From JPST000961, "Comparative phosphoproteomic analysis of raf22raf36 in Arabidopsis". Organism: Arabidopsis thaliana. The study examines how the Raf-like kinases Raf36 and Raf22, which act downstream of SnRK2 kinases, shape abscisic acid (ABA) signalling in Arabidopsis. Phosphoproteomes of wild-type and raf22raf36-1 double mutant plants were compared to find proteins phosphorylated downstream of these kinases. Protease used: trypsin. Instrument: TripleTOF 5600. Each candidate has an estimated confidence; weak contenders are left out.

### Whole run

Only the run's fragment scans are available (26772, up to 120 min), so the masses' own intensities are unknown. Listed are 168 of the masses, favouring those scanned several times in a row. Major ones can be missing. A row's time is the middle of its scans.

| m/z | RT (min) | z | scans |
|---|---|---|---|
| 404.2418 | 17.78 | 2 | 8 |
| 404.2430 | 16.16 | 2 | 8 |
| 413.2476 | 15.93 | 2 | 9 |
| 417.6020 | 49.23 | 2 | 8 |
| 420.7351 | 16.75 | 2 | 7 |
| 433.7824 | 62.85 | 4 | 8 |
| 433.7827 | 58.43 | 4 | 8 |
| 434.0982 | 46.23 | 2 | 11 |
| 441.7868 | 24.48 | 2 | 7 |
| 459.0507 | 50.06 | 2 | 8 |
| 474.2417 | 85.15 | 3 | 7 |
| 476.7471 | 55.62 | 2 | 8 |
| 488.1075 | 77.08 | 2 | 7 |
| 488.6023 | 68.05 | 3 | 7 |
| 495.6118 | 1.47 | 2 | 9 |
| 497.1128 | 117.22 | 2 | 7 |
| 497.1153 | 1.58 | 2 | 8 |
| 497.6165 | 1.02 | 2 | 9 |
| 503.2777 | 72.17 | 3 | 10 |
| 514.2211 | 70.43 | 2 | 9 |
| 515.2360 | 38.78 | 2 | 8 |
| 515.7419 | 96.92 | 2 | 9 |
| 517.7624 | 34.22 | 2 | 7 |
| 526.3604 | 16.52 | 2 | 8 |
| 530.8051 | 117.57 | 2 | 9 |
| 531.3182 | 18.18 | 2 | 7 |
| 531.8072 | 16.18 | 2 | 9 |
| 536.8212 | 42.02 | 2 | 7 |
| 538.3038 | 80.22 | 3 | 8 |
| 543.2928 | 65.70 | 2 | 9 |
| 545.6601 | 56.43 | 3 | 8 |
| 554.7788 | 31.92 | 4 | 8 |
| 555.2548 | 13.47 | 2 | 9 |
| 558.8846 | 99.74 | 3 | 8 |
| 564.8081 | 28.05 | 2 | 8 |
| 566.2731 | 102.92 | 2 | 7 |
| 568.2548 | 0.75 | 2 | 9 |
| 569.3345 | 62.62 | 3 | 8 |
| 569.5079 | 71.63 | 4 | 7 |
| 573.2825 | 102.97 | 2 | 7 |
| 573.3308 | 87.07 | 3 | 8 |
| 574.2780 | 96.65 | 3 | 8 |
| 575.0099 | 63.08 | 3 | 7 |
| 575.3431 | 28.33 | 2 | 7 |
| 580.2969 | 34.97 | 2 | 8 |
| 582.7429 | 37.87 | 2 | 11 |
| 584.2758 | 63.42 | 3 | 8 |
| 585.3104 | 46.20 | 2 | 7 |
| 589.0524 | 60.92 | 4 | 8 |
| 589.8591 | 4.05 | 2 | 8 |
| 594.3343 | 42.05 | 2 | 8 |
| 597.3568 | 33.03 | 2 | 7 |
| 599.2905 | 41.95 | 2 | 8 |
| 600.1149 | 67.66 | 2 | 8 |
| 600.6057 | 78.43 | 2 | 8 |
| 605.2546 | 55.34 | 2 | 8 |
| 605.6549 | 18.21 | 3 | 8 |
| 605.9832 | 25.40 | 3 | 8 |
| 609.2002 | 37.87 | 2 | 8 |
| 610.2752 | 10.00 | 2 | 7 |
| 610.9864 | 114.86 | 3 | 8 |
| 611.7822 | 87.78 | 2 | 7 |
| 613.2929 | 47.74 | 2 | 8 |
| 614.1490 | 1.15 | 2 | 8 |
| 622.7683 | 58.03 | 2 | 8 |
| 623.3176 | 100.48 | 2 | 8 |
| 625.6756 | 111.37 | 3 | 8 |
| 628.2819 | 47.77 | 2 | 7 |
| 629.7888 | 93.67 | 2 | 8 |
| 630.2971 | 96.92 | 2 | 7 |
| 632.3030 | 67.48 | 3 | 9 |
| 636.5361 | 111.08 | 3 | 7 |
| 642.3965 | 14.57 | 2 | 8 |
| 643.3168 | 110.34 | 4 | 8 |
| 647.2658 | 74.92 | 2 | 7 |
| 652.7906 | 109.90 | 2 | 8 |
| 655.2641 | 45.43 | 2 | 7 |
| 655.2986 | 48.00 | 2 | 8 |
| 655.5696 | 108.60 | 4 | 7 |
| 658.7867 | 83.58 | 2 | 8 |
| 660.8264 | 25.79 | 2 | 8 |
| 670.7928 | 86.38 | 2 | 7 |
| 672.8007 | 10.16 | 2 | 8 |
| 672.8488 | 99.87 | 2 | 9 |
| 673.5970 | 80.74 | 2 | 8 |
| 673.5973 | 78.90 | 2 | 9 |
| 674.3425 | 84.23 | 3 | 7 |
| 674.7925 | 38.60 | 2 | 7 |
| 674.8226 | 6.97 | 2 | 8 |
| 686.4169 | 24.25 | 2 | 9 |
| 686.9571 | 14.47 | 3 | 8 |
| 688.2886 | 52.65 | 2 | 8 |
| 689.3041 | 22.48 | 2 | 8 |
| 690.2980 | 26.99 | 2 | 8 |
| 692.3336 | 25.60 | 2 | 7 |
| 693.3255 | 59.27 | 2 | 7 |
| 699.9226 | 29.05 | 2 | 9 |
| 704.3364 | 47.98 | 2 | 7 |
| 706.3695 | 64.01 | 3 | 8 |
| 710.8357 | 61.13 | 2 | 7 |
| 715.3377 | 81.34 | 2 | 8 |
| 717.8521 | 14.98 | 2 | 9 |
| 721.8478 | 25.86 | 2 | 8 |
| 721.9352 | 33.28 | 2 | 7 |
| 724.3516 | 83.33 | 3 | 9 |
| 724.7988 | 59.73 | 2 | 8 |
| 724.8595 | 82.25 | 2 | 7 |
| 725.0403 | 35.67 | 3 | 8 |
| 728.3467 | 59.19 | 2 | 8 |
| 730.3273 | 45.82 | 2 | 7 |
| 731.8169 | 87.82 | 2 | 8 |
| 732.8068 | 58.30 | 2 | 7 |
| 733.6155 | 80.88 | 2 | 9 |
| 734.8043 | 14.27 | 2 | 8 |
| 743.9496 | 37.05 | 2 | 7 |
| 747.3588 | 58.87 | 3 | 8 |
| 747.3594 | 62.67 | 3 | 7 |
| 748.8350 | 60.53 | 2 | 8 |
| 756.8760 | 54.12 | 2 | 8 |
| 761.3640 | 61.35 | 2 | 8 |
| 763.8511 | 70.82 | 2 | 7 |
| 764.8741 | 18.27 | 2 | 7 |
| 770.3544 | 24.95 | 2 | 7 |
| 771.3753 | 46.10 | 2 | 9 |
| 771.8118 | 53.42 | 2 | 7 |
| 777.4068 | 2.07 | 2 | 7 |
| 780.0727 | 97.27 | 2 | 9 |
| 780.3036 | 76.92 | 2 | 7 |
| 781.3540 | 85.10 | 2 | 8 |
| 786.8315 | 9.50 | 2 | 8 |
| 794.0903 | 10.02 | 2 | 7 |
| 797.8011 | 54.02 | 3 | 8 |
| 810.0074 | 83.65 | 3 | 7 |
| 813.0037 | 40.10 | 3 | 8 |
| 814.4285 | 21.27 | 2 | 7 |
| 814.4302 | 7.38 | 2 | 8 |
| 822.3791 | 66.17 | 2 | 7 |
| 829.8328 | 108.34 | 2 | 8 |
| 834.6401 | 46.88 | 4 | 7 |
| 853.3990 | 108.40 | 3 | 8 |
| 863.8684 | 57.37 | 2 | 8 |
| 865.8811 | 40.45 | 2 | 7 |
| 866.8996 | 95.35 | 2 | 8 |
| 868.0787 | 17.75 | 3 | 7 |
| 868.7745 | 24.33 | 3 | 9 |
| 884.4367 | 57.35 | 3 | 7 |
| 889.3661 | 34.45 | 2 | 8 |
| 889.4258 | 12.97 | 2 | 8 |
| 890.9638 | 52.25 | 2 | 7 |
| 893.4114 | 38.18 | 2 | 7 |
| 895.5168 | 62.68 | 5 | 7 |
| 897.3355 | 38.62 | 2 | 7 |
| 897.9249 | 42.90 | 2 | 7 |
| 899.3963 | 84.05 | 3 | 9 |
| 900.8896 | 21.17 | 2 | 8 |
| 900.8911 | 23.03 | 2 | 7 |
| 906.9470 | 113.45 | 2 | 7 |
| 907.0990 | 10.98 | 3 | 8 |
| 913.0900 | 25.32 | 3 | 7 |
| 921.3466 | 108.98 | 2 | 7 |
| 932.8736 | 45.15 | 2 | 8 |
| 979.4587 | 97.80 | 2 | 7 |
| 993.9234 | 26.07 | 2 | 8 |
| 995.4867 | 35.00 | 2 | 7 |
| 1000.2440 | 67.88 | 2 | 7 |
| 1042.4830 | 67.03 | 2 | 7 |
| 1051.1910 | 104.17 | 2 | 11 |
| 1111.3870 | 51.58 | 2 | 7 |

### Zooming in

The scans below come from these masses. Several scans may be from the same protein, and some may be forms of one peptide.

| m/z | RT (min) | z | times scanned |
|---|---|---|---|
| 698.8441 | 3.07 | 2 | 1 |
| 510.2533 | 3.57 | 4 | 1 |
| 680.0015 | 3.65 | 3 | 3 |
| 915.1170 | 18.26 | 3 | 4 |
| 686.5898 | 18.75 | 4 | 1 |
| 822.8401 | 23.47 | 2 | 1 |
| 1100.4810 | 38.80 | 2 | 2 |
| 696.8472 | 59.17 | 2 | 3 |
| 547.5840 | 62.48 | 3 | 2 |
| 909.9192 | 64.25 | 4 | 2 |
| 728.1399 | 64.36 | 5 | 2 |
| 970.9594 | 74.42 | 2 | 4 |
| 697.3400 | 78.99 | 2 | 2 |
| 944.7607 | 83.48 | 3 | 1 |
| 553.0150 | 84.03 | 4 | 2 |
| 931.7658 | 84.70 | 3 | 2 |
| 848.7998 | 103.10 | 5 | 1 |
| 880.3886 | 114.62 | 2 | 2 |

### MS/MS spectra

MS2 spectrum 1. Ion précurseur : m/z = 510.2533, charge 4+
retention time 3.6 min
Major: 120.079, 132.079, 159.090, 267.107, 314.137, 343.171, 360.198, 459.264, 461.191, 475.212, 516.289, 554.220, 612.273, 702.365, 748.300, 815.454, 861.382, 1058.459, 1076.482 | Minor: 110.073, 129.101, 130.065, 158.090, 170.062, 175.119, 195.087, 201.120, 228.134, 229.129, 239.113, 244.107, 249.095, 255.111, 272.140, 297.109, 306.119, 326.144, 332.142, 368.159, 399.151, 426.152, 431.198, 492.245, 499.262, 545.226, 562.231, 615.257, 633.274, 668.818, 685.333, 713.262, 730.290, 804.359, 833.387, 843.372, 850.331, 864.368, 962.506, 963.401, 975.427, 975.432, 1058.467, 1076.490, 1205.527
Ranked matches:
#1 GHHETADINTFLWGVANR (prob. 99%)
Source protein: Glutamine synthetase cytosolic isozyme 1-2 (GLN1-2, Q8LCE1) (or a close relative)
Fragment matches:
mz,ion
175.119,y1
360.198,y3
459.264,y4
516.289,y5
702.365,y6
815.454,y7
962.506,y8
195.087,b2
332.142,b3
461.191,b4
562.231,b5
633.274,b6
748.300,b7
861.382,b8
431.198,b8^2+
975.427,b9
1076.482,b10
612.273,b11^2+
668.818,b12^2+
158.090,y1-17
272.140,y2-17
343.171,y3-17
499.262,y5-17
685.333,y6-17
314.137,b3-18
615.257,b6-18
730.290,b7-18
843.372,b8-18
1058.467,b10-18
1205.527,b11-18
833.387,a8
228.134,internal IN
239.113,internal HE-28
244.107,internal WG
267.107,internal HE
368.159,internal HET
110.073,immonium H
120.079,immonium F
159.090,immonium W

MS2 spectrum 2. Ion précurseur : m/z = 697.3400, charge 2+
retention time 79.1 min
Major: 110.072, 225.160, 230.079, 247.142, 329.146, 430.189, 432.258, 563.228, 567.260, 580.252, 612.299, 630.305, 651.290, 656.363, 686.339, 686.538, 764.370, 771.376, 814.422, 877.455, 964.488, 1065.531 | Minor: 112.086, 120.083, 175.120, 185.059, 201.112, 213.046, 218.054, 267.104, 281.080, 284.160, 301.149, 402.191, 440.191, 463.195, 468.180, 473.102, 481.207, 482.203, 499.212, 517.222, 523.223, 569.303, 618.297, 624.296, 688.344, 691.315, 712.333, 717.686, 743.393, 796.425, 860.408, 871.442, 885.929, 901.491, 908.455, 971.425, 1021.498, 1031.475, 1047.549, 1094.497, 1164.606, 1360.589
Ranked matches:
#1 N[Deamidated]NVTSIIAGC[Carbamidomethyl]TSR (prob. 75%)
#2 NN[Deamidated]VTSIIAGC[Carbamidomethyl]TSR (prob. 25%)
The doubt is over which residue is modified.
Source protein: ATP-dependent Clp protease proteolytic subunit 4, chloroplastic (CLPP4, Q94B60)
Fragment matches, taking the likeliest candidate:
mz,ion
175.120,y1
523.223,y4
580.252,y5
651.290,y6
764.370,y7
877.455,y8
964.488,y9
1065.531,y10
1164.606,y11
230.079,b2
329.146,b3
430.189,b4
517.222,b5
630.305,b6
743.393,b7
814.422,b8
871.442,b9
1031.475,b10
563.228,y5-17
499.212,b5-18
612.299,b6-18
796.425,b8-18
301.149,a3
688.344,precursor-18^2+
112.086,immonium R-17

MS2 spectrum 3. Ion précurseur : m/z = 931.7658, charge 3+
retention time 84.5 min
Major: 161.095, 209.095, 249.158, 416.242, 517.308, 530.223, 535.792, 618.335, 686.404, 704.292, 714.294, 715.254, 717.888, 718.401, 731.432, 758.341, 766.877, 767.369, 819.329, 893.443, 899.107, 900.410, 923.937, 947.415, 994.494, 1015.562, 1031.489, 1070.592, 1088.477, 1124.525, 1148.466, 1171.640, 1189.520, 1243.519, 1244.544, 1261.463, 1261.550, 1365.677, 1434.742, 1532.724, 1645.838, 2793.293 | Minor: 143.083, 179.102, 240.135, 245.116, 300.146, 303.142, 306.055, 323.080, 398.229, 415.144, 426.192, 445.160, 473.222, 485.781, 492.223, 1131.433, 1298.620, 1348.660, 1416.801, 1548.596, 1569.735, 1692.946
Ranked matches:
#1 NSQDTWSQGGSLPS[Phospho]PTPNQITTPTAK (prob. 65%)
#2 NSQDTWSQGGSLPSPT[Phospho]PNQITTPTAK (prob. 30%)
The doubt is over which residue is modified.
Source protein: Zinc finger CCCH domain-containing protein 19 (NERD, Q9SIV5)
Fragment matches, taking the likeliest candidate:
mz,ion
416.242,y4
517.308,y5
618.335,y6
731.432,y7
1070.592,y10
535.792,y10^2+
1171.640,y11
1532.724,y14
766.877,y14^2+
1645.838,y15
923.937,y18^2+
1031.489,y20^2+
1124.525,y21^2+
445.160,b4
819.329,b7
1148.466,b11
1261.550,b12
1434.742,y14-98
717.888,y14-98^2+
714.294,b6-18
1131.433,b11-17
1243.519,b12-18
899.107,precursor-98^3+
2793.293,precursor

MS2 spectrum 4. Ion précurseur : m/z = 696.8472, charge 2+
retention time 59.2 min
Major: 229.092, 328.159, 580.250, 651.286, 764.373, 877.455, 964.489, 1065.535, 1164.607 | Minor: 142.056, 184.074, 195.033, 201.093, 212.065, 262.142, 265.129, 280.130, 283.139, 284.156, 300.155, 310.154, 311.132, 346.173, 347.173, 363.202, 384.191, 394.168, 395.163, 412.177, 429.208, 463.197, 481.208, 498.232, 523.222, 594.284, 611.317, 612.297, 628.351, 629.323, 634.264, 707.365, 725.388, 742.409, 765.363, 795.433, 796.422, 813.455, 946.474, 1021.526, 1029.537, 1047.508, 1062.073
Ranked matches:
#1 NNVTSIIAGC[Carbamidomethyl]TSR (prob. 99%)
Source protein: ATP-dependent Clp protease proteolytic subunit 4, chloroplastic (CLPP4, Q94B60)
Fragment matches:
mz,ion
363.202,y3
523.222,y4
580.250,y5
651.286,y6
764.373,y7
877.455,y8
964.489,y9
1065.535,y10
1164.607,y11
229.092,b2
328.159,b3
429.208,b4
629.323,b6
742.409,b7
813.455,b8
346.173,y3-17
634.264,y6-17
946.474,y9-18
212.065,b2-17
310.154,b3-18
311.132,b3-17
412.177,b4-17
498.232,b5-18
611.317,b6-18
612.297,b6-17
725.388,b7-17
795.433,b8-18
796.422,b8-17

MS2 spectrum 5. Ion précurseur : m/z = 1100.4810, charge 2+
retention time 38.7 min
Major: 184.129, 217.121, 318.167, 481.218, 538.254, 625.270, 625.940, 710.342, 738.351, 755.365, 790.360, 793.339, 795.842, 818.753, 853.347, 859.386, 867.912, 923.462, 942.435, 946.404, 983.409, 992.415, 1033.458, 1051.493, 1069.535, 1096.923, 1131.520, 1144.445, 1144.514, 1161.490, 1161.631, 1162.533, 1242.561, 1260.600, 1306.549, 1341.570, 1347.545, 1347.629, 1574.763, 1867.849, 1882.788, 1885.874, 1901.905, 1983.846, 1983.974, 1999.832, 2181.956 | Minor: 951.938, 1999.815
Ranked matches:
#1 T[Phospho]VGSSNNISVQSSPSHGYTPT (prob. 50%)
#2 TVGS[Phospho]SNNISVQSSPSHGYTPT (prob. 20%)
#3 TVGSS[Phospho]NNISVQSSPSHGYTPT (prob. 15%)
The doubt is over which residue is modified.
Source protein: hypothetical protein (AXX17_At3g04570, A0A384LLQ1)
Fragment matches, taking the likeliest candidate:
mz,ion
217.121,y2
318.167,y3
538.254,y5
859.386,y8
1033.458,y10
1260.600,y12
1347.629,y13
1574.763,y15
853.347,b8
1341.570,b13
1882.788,b18
1983.846,b19
992.415,b19^2+
1242.561,y12-18
951.938,y19-17^2+
755.365,b8-98
1069.535,b11-98
1885.874,b19-98
983.409,b19-18^2+
1051.493,precursor-98^2+

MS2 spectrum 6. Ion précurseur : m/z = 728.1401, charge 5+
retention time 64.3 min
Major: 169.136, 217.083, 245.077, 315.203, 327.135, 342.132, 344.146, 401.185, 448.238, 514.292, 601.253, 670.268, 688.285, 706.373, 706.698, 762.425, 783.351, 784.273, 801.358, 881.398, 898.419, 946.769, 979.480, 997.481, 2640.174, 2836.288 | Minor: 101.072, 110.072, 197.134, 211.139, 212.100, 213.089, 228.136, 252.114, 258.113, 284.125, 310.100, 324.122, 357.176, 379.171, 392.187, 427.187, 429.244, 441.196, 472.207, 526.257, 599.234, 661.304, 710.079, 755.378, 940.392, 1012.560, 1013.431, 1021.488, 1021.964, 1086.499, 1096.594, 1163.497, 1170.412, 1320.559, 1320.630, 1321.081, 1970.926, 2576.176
Ranked matches:
#1 DEVQESIPVPDEQEASEDHDEVM[Oxidation]LHPVHNPAK (prob. 90%)
Source protein: T10O22.4 (Q9LM39)
Fragment matches:
mz,ion
315.203,y3
429.244,y4
762.425,y7
1012.560,y9
1970.926,y17
1021.488,y18^2+
2640.174,y23
1320.559,y23^2+
2836.288,y25
245.077,b2
344.146,b3
472.207,b4
601.253,b5
688.285,b6
801.358,b7
898.419,b8
997.481,b9
2576.176,y23-64
670.268,b6-18
783.351,b7-18
881.398,b8-17
979.480,b9-18
217.083,a2
213.089,internal PD
228.136,internal VQ
324.122,internal PDE-18
342.132,internal PDE
357.176,internal EVQ
441.196,internal VPDE
599.234,internal PDEQE
101.072,immonium Q
110.072,immonium H

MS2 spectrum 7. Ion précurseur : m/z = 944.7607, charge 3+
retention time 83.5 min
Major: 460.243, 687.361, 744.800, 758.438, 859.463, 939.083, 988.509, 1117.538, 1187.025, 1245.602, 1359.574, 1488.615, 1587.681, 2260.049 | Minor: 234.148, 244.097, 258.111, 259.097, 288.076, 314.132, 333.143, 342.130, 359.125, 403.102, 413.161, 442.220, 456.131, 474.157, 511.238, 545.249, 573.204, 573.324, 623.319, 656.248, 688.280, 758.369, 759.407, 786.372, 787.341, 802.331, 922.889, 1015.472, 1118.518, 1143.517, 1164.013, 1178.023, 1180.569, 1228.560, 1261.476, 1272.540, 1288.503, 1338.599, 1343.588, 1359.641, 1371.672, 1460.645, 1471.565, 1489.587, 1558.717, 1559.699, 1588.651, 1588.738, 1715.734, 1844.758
Ranked matches:
#1 DDGDAVEVDRDTAEVQEETANIPESK (prob. 99%)
Source protein: AT-rich interactive domain-containing protein 3 (ARID3, Q940Y3)
Fragment matches:
mz,ion
234.148,y2
460.243,y4
573.324,y5
687.361,y6
859.463,y8
988.509,y9
1117.538,y10
1245.602,y11
2260.049,y20
403.102,b4
573.204,b6
1359.574,b13
1488.615,b14
744.800,b14^2+
1587.681,b15
1715.734,b16
1844.758,b17
922.889,b17^2+
1187.025,b22^2+
1343.588,b25^2+
1228.560,y11-17
456.131,b5-18
1471.565,b14-17
1178.023,b22-18^2+
939.083,precursor-17^3+
258.111,internal QE

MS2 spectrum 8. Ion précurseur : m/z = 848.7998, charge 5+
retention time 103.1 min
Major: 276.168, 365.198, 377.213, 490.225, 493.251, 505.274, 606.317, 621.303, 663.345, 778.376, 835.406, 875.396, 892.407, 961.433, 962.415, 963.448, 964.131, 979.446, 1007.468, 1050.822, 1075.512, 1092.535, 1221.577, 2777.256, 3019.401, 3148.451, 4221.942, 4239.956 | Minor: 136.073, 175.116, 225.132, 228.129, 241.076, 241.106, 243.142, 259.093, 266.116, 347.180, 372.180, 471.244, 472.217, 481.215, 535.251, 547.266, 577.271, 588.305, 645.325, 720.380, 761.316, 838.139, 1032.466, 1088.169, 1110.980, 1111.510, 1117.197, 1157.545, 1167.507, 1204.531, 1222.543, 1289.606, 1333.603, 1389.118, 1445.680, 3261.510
Ranked matches:
#1 NIHQQVDGASTSSYNTDHQHLESQVLEELSNDGTQTTR (prob. 90%)
Source protein: Probable ADP-ribosylation factor GTPase-activating protein AGD14 (AGD14, Q8RXE7)
Fragment matches:
mz,ion
175.116,y1
276.168,y2
377.213,y3
505.274,y4
606.317,y5
663.345,y6
778.376,y7
892.407,y8
979.446,y9
490.225,y9^2+
1092.535,y10
1221.577,y11
365.198,b3
493.251,b4
621.303,b5
720.380,b6
835.406,b7
963.448,b9
1110.980,b20^2+
1167.507,b21^2+
2777.256,b25
1389.118,b25^2+
1445.680,b26^2+
964.131,b26^3+
3019.401,b27
3148.451,b28
3261.510,b29
588.305,y5-18
645.325,y6-18
961.433,y9-18
962.415,y9-17
481.215,y9-18^2+
1075.512,y10-17
1204.531,y11-17
1333.603,y12-17
347.180,b3-18
875.396,b8-17
1032.466,b10-18
4239.956,precursor
259.093,internal EE
372.180,internal LEE
471.244,internal VLEE
136.073,immonium Y

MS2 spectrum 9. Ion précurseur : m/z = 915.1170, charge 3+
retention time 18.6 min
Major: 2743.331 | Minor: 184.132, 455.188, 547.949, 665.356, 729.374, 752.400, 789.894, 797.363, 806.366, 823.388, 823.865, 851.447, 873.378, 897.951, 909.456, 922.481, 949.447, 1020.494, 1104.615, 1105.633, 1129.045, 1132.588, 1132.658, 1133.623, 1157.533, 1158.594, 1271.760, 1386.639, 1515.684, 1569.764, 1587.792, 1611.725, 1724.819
Ranked matches:
#1 NRPSEPVAAPLPQNDHAGYGGQPAGSR (prob. 90%)
Source protein: DEAD-box ATP-dependent RNA helicase 11 (RH11, Q8LA13)
Fragment matches:
mz,ion
729.374,y8
949.447,y10
1020.494,y11
1157.533,y12
1386.639,y14
1611.725,y16
806.366,y16^2+
1724.819,y17
851.447,b8
922.481,b9
897.951,b17^2+
1129.045,b22^2+
797.363,y16-18^2+
1569.764,b15-17
909.456,precursor-17^3+
2743.331,precursor
455.188,internal PQND

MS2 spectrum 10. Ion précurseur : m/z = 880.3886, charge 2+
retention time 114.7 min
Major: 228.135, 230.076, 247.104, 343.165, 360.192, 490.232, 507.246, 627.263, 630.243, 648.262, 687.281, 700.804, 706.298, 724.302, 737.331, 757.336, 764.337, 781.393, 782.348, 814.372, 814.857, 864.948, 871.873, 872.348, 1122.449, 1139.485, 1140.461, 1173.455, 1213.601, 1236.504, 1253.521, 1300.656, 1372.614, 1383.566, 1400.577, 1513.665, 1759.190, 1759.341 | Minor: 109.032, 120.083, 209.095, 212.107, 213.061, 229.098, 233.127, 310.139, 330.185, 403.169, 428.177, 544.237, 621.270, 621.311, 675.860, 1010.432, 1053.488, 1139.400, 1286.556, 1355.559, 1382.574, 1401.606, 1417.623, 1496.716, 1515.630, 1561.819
Ranked matches:
#1 NLDQEHC[Carbamidomethyl]LENFLNN (prob. 99%)
Source protein: Protein DOWNY MILDEW RESISTANCE 6 (DMR6, Q9FLV0)
Fragment matches:
mz,ion
247.104,y2
360.192,y3
621.311,y5
1417.623,y11
228.135,b2
343.165,b3
737.331,b6
1010.432,b8
1139.485,b9
1253.521,b10
627.263,b10^2+
1400.577,b11
700.804,b11^2+
1513.665,b12
757.336,b12^2+
814.372,b13^2+
230.076,y2-17
490.232,y4-17
1515.630,y12-17
814.857,y13-17^2+
1122.449,b9-17
1236.504,b10-17
1382.574,b11-18
1383.566,b11-17
871.873,precursor-17^2+
403.169,internal C[Carbamidomethyl]LE
120.083,immonium F

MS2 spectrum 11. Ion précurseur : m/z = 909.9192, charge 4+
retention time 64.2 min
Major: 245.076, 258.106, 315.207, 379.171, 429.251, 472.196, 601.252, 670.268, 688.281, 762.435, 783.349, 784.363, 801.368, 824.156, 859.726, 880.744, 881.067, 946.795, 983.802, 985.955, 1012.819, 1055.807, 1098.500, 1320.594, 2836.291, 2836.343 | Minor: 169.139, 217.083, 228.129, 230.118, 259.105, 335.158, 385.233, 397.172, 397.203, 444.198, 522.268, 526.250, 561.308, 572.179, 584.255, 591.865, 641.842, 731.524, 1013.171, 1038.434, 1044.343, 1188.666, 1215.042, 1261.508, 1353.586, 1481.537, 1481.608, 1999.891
Same neutral mass as scan 6, at another charge and at about the same time. Shared peaks include scan 6's b4, b5, b6, b7, y3, y4, y7 and y25.
Ranked matches:
#1 DEVQESIPVPDEQEASEDHDEVM[Oxidation]LHPVHNPAK (prob. 90%)
Source protein: T10O22.4 (Q9LM39)
Fragment matches:
mz,ion
315.207,y3
429.251,y4
762.435,y7
985.955,y17^2+
1320.594,y23^2+
880.744,y23^3+
2836.291,y25
983.802,y26^3+
1012.819,y27^3+
1055.807,y28^3+
1098.500,y29^3+
245.076,b2
472.196,b4
601.252,b5
688.281,b6
801.368,b7
670.268,b6-18
783.349,b7-18
217.083,a2

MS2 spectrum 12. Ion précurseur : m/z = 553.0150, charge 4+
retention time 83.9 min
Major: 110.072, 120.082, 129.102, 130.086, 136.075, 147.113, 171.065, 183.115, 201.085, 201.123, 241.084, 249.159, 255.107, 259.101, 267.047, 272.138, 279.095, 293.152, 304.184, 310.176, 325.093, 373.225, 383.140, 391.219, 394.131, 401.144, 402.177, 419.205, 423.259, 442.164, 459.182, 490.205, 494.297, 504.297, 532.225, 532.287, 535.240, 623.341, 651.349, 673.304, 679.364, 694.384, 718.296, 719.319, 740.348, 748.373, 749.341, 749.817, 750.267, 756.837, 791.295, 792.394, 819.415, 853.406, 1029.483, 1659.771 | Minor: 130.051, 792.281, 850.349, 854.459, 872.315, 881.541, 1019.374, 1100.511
Ranked matches: none found

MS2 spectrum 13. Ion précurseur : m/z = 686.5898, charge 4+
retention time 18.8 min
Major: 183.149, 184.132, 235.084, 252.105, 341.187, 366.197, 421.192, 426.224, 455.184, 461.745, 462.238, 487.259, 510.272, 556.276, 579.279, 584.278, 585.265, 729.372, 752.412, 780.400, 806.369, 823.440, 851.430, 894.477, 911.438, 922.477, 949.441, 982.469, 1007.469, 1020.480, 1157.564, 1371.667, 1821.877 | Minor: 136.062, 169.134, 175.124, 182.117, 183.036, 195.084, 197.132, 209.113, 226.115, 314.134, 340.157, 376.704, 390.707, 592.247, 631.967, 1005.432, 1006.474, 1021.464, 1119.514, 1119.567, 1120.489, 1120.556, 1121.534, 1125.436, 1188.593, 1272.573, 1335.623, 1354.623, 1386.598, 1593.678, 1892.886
The same neutral mass as scan 9, in a different charge state and at about the same time. The peaks in common include scan 9's b8, b9, y8, y10, y11 and y16^2+.
Ranked matches:
#1 NRPSEPVAAPLPQNDHAGYGGQPAGSR (prob. 99%)
Source protein: DEAD-box ATP-dependent RNA helicase 11 (RH11, Q8LA13)
Fragment matches:
mz,ion
487.259,y5
729.372,y8
949.441,y10
1020.480,y11
1157.564,y12
579.279,y12^2+
1272.573,y13
1386.598,y14
806.369,y16^2+
1821.877,y18
911.438,y18^2+
1892.886,y19
982.469,y20^2+
1188.593,y24^2+
584.278,b5
780.400,b7
390.707,b7^2+
851.430,b8
426.224,b8^2+
922.477,b9
461.745,b9^2+
510.272,b10^2+
752.412,a7
823.440,a8
894.477,a9
314.134,internal PSE
592.247,internal PQNDH

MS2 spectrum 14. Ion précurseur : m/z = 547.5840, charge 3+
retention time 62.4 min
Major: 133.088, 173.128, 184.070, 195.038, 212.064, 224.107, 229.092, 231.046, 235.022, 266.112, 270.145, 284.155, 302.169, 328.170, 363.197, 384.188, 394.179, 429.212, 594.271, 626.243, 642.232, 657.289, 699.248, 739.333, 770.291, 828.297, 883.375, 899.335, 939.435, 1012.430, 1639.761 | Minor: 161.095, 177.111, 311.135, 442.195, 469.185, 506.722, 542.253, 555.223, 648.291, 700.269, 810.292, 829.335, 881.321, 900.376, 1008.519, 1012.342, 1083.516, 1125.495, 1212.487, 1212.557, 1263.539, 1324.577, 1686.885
Against scan 4, this peptide measures about 248.05 Da heavier. Recurring here: scan 4's b2, b4 and y3. Shifted by that mass: scan 4's y5 to 828.297, y6 to 899.335, y7 to 1012.430, y8 to 1125.495, y9 to 1212.557.
Ranked matches:
#1 NNVTSIIAGC[Glutathione]TSR (prob. 85%)
Source protein: ATP-dependent Clp protease proteolytic subunit 4, chloroplastic (CLPP4, Q94B60)
Fragment matches:
mz,ion
363.197,y3
828.297,y5
899.335,y6
1012.430,y7
506.722,y7^2+
1125.495,y8
1212.557,y9
657.289,y10^2+
229.092,b2
429.212,b4
810.292,y5-18
881.321,y6-18
648.291,y10-18^2+
212.064,b2-17
311.135,b3-17
302.169,internal TSI

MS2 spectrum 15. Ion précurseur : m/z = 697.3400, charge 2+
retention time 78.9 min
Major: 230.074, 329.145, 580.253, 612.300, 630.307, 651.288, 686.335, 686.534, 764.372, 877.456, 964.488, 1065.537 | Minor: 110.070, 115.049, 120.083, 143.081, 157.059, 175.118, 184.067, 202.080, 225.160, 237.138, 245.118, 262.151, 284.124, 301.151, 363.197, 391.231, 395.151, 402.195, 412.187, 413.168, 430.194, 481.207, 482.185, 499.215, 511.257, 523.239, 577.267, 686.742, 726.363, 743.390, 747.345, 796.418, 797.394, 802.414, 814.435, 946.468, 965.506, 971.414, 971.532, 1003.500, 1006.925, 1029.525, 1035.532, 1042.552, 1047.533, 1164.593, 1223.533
Against scan 4, this peptide measures about 0.99 Da heavier. The peaks in common include scan 4's y3, y5, y6, y7, y8, y9, y10 and y11. Shifted by that mass: that scan's b2 to 230.074, b3 to 329.145, b4 to 430.194, b6 to 630.307, b7 to 743.390.
Ranked matches:
#1 NN[Deamidated]VTSIIAGC[Carbamidomethyl]TSR (prob. 65%)
#2 N[Deamidated]NVTSIIAGC[Carbamidomethyl]TSR (prob. 35%)
The doubt is over which residue is modified.
Source protein: ATP-dependent Clp protease proteolytic subunit 4, chloroplastic (CLPP4, Q94B60)
Fragment matches, taking the likeliest candidate:
mz,ion
175.118,y1
262.151,y2
363.197,y3
523.239,y4
580.253,y5
651.288,y6
764.372,y7
877.456,y8
964.488,y9
1065.537,y10
1164.593,y11
230.074,b2
329.145,b3
430.194,b4
630.307,b6
743.390,b7
814.435,b8
747.345,y7-17
946.468,y9-18
1047.533,y10-18
412.187,b4-18
413.168,b4-17
499.215,b5-18
612.300,b6-18
726.363,b7-17
796.418,b8-18
797.394,b8-17
202.080,a2
301.151,a3

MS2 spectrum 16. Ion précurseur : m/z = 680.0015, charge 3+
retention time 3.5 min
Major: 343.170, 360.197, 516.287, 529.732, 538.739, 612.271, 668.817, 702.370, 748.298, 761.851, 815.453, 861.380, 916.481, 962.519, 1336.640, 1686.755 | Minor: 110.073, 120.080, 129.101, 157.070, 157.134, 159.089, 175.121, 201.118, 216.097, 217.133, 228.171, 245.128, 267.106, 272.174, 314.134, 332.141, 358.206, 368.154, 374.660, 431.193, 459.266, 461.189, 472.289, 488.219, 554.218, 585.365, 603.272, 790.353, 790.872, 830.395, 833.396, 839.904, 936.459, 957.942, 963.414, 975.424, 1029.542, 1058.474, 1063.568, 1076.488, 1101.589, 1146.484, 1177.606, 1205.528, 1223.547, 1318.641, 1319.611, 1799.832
The same neutral mass as scan 1, at another charge and at about the same time. Shared peaks include that scan's b12^2+, y1, y3, y4, y5, y6, y7 and y8.
Ranked matches:
#1 GHHETADINTFLWGVANR (prob. 99%)
Source protein: Glutamine synthetase cytosolic isozyme 1-2 (GLN1-2, Q8LCE1) (or a close relative)
Fragment matches:
mz,ion
175.121,y1
360.197,y3
459.266,y4
516.287,y5
702.370,y6
815.453,y7
962.519,y8
1063.568,y9
1177.606,y10
332.141,b3
461.189,b4
748.298,b7
374.660,b7^2+
861.380,b8
431.193,b8^2+
975.424,b9
488.219,b9^2+
1076.488,b10
538.739,b10^2+
1223.547,b11
612.271,b11^2+
1336.640,b12
668.817,b12^2+
761.851,b13^2+
790.353,b14^2+
839.904,b15^2+
343.170,y3-17
314.134,b3-18
1058.474,b10-18
529.732,b10-18^2+
1205.528,b11-18
603.272,b11-18^2+
1318.641,b12-18
1319.611,b12-17
216.097,internal NT
267.106,internal HE
368.154,internal HET
110.073,immonium H
120.080,immonium F
159.089,immonium W

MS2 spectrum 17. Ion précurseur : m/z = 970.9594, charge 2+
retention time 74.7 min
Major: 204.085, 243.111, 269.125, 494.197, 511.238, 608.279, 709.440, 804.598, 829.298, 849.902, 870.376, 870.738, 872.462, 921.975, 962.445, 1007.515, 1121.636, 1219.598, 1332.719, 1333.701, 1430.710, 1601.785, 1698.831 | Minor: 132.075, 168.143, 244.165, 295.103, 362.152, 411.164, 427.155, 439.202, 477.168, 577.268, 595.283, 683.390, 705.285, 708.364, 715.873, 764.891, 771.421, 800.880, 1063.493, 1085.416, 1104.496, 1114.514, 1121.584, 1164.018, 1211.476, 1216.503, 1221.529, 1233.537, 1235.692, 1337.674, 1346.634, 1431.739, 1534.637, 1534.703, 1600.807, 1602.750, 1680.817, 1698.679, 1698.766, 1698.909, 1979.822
Ranked matches:
#1 NQPGNPNPDAEVIALS[Phospho]PK (prob. 99%)
Source protein: Protein indeterminate-domain 6, chloroplastic (IDD6, Q8RWX7)
Fragment matches:
mz,ion
244.165,y2
411.164,y3
595.283,y5
708.364,y6
1007.515,y9
1219.598,y11
1430.710,y13
1601.785,y15
1698.831,y16
849.902,y16^2+
243.111,b2
608.279,b6
1233.537,b12
1346.634,b13
577.268,y5-18
1121.636,y11-98
1332.719,y13-98
1600.807,y16-98
1680.817,y16-18
494.197,b5-17
705.285,b7-17
1216.503,b12-17
921.975,precursor-98^2+
962.445,precursor-17^2+
269.125,internal PGN

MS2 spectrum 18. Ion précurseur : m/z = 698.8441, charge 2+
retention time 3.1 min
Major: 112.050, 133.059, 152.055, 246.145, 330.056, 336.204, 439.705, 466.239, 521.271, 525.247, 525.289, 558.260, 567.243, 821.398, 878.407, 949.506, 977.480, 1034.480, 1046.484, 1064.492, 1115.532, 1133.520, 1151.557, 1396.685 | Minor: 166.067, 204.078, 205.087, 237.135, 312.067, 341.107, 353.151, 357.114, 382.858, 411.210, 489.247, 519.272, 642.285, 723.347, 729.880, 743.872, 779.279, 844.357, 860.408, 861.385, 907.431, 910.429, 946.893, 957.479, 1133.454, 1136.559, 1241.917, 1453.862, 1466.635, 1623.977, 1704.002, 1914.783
Ranked matches:
#1 VHVGQGQDGVSSIN (prob. 99%)
Source protein: Jacalin-related lectin 33 (JAL33, O04311)
Fragment matches:
mz,ion
133.059,y1
246.145,y2
519.272,y5
237.135,b2
336.204,b3
821.398,b8
878.407,b9
439.705,b9^2+
977.480,b10
489.247,b10^2+
1064.492,b11
1151.557,b12
860.408,b9-18
861.385,b9-17
1046.484,b11-18
1133.520,b12-18
1396.685,precursor

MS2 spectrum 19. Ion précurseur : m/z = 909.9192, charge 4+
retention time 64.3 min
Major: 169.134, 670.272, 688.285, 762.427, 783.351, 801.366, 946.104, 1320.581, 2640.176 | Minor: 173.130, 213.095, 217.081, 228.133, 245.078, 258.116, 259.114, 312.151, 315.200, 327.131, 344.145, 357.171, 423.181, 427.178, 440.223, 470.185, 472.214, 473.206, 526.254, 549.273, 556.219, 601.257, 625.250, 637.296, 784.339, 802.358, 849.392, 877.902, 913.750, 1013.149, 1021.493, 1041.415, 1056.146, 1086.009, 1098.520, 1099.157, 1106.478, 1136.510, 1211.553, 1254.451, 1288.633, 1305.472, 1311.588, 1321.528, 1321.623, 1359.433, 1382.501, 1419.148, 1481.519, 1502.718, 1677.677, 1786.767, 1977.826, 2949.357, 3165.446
The same precursor as scan 11 and at about the same time. Recurring here: scan 11's b2, b5, b6, b7, y3, y7, y23^2+ and y29^3+.
Ranked matches:
#1 DEVQESIPVPDEQEASEDHDEVM[Oxidation]LHPVHNPAK (prob. 90%)
Source protein: T10O22.4 (Q9LM39)
Fragment matches:
mz,ion
315.200,y3
762.427,y7
1502.718,y13
877.902,y15^2+
1021.493,y18^2+
1086.009,y19^2+
2640.176,y23
1320.581,y23^2+
913.750,y24^3+
946.104,y25^3+
2949.357,y26
3165.446,y28
1098.520,y29^3+
245.078,b2
344.145,b3
601.257,b5
688.285,b6
801.366,b7
549.273,y5-17
1311.588,y23-18^2+
670.272,b6-18
783.351,b7-18
784.339,b7-17
217.081,a2
228.133,internal VQ
470.185,internal PDEQ

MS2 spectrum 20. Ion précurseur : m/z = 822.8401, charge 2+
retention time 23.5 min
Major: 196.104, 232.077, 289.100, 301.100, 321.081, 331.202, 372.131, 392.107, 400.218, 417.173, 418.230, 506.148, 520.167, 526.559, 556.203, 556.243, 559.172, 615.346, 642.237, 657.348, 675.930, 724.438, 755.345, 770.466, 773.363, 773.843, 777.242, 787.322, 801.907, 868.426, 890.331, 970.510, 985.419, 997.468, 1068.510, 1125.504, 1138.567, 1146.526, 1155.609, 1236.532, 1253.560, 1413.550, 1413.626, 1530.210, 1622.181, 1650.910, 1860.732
Ranked matches:
#1 AC[Carbamidomethyl]C[Carbamidomethyl]QGAEILS[Phospho]GSPSK (prob. 65%)
#2 AC[Carbamidomethyl]C[Carbamidomethyl]QGAEILSGS[Phospho]PSK (prob. 35%)
The doubt is over which residue is modified.
Source protein: Glutathione gamma-glutamylcysteinyltransferase 1 (PCS1, Q9S7Z3)
Fragment matches, taking the likeliest candidate:
mz,ion
331.202,y3
418.230,y4
642.237,y6
755.345,y7
868.426,y8
997.468,y9
1068.510,y10
1125.504,y11
1253.560,y12
1413.626,y13
787.322,y14^2+
232.077,b2
392.107,b3
520.167,b4
400.218,y4-18
657.348,y7-98
970.510,y10-98
1155.609,y12-98
1236.532,y12-17
559.172,b5-18
985.419,b9-18
773.843,precursor-98^2+
289.100,internal C[Carbamidomethyl]Q

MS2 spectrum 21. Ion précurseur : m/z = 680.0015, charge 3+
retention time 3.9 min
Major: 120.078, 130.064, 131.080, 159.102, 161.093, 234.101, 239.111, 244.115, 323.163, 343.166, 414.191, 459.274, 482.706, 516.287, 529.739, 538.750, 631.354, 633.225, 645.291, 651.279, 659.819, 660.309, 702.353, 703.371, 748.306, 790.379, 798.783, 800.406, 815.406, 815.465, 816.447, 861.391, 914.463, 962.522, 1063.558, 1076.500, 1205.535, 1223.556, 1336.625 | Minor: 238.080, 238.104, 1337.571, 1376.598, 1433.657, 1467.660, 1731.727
The same precursor as scan 16 and at about the same time. Recurring here: scan 16's b10^2+, b11, b12, y4, y5, y7, y8 and y9.
Ranked matches:
#1 GHHETADINTFLWGVANR (prob. 99%)
Source protein: Glutamine synthetase cytosolic isozyme 1-2 (GLN1-2, Q8LCE1) (or a close relative)
Fragment matches:
mz,ion
459.274,y4
516.287,y5
815.465,y7
962.522,y8
1063.558,y9
703.371,y12^2+
748.306,b7
861.391,b8
1076.500,b10
538.750,b10^2+
1223.556,b11
1336.625,b12
790.379,b14^2+
343.166,y3-17
529.739,b10-18^2+
1205.535,b11-18
659.819,b12-18^2+
660.309,b12-17^2+
120.078,immonium F

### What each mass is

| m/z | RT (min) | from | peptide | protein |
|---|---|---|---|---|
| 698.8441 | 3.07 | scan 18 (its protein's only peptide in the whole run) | VHVGQGQDGVSSIN | JAL33 (rests on one peptide) |
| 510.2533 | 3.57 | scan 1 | GHHETADINTFLWGVANR | GLN1-2 (or a close relative) |
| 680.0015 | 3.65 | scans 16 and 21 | GHHETADINTFLWGVANR | GLN1-2 (or a close relative) |
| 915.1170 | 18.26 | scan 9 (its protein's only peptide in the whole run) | NRPSEPVAAPLPQNDHAGYGGQPAGSR | RH11 (rests on one peptide) |
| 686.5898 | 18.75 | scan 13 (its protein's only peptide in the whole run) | NRPSEPVAAPLPQNDHAGYGGQPAGSR | RH11 (rests on one peptide) |
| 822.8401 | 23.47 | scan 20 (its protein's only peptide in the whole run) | AC[Carbamidomethyl]C[Carbamidomethyl]QGAEILS[Phospho]GSPSK (site uncertain) | PCS1 (rests on one peptide) |
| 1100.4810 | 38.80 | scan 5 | T[Phospho]VGSSNNISVQSSPSHGYTPT (site uncertain) | hypothetical protein (A0A384LLQ1) |
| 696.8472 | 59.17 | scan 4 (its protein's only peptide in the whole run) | NNVTSIIAGC[Carbamidomethyl]TSR | CLPP4 (rests on one peptide) |
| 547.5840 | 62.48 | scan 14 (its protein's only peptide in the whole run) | NNVTSIIAGC[Glutathione]TSR | CLPP4 (rests on one peptide) |
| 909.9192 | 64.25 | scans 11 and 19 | DEVQESIPVPDEQEASEDHDEVM[Oxidation]LHPVHNPAK | T10O22.4 (Q9LM39) |
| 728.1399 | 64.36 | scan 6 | DEVQESIPVPDEQEASEDHDEVM[Oxidation]LHPVHNPAK | T10O22.4 (Q9LM39) |
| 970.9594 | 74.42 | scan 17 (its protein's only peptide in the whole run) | NQPGNPNPDAEVIALS[Phospho]PK | IDD6 (rests on one peptide) |
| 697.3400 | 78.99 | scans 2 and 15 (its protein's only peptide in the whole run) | N[Deamidated]NVTSIIAGC[Carbamidomethyl]TSR (site uncertain) | CLPP4 (rests on one peptide) |
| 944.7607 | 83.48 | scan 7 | DDGDAVEVDRDTAEVQEETANIPESK | ARID3 |
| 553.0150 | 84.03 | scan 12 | unlabelled | - |
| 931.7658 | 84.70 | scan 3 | NSQDTWSQGGSLPS[Phospho]PTPNQITTPTAK (site uncertain) | NERD |
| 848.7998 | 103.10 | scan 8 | NIHQQVDGASTSSYNTDHQHLESQVLEELSNDGTQTTR | AGD14 |
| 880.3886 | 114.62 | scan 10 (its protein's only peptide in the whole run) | NLDQEHC[Carbamidomethyl]LENFLNN | DMR6 (rests on one peptide) |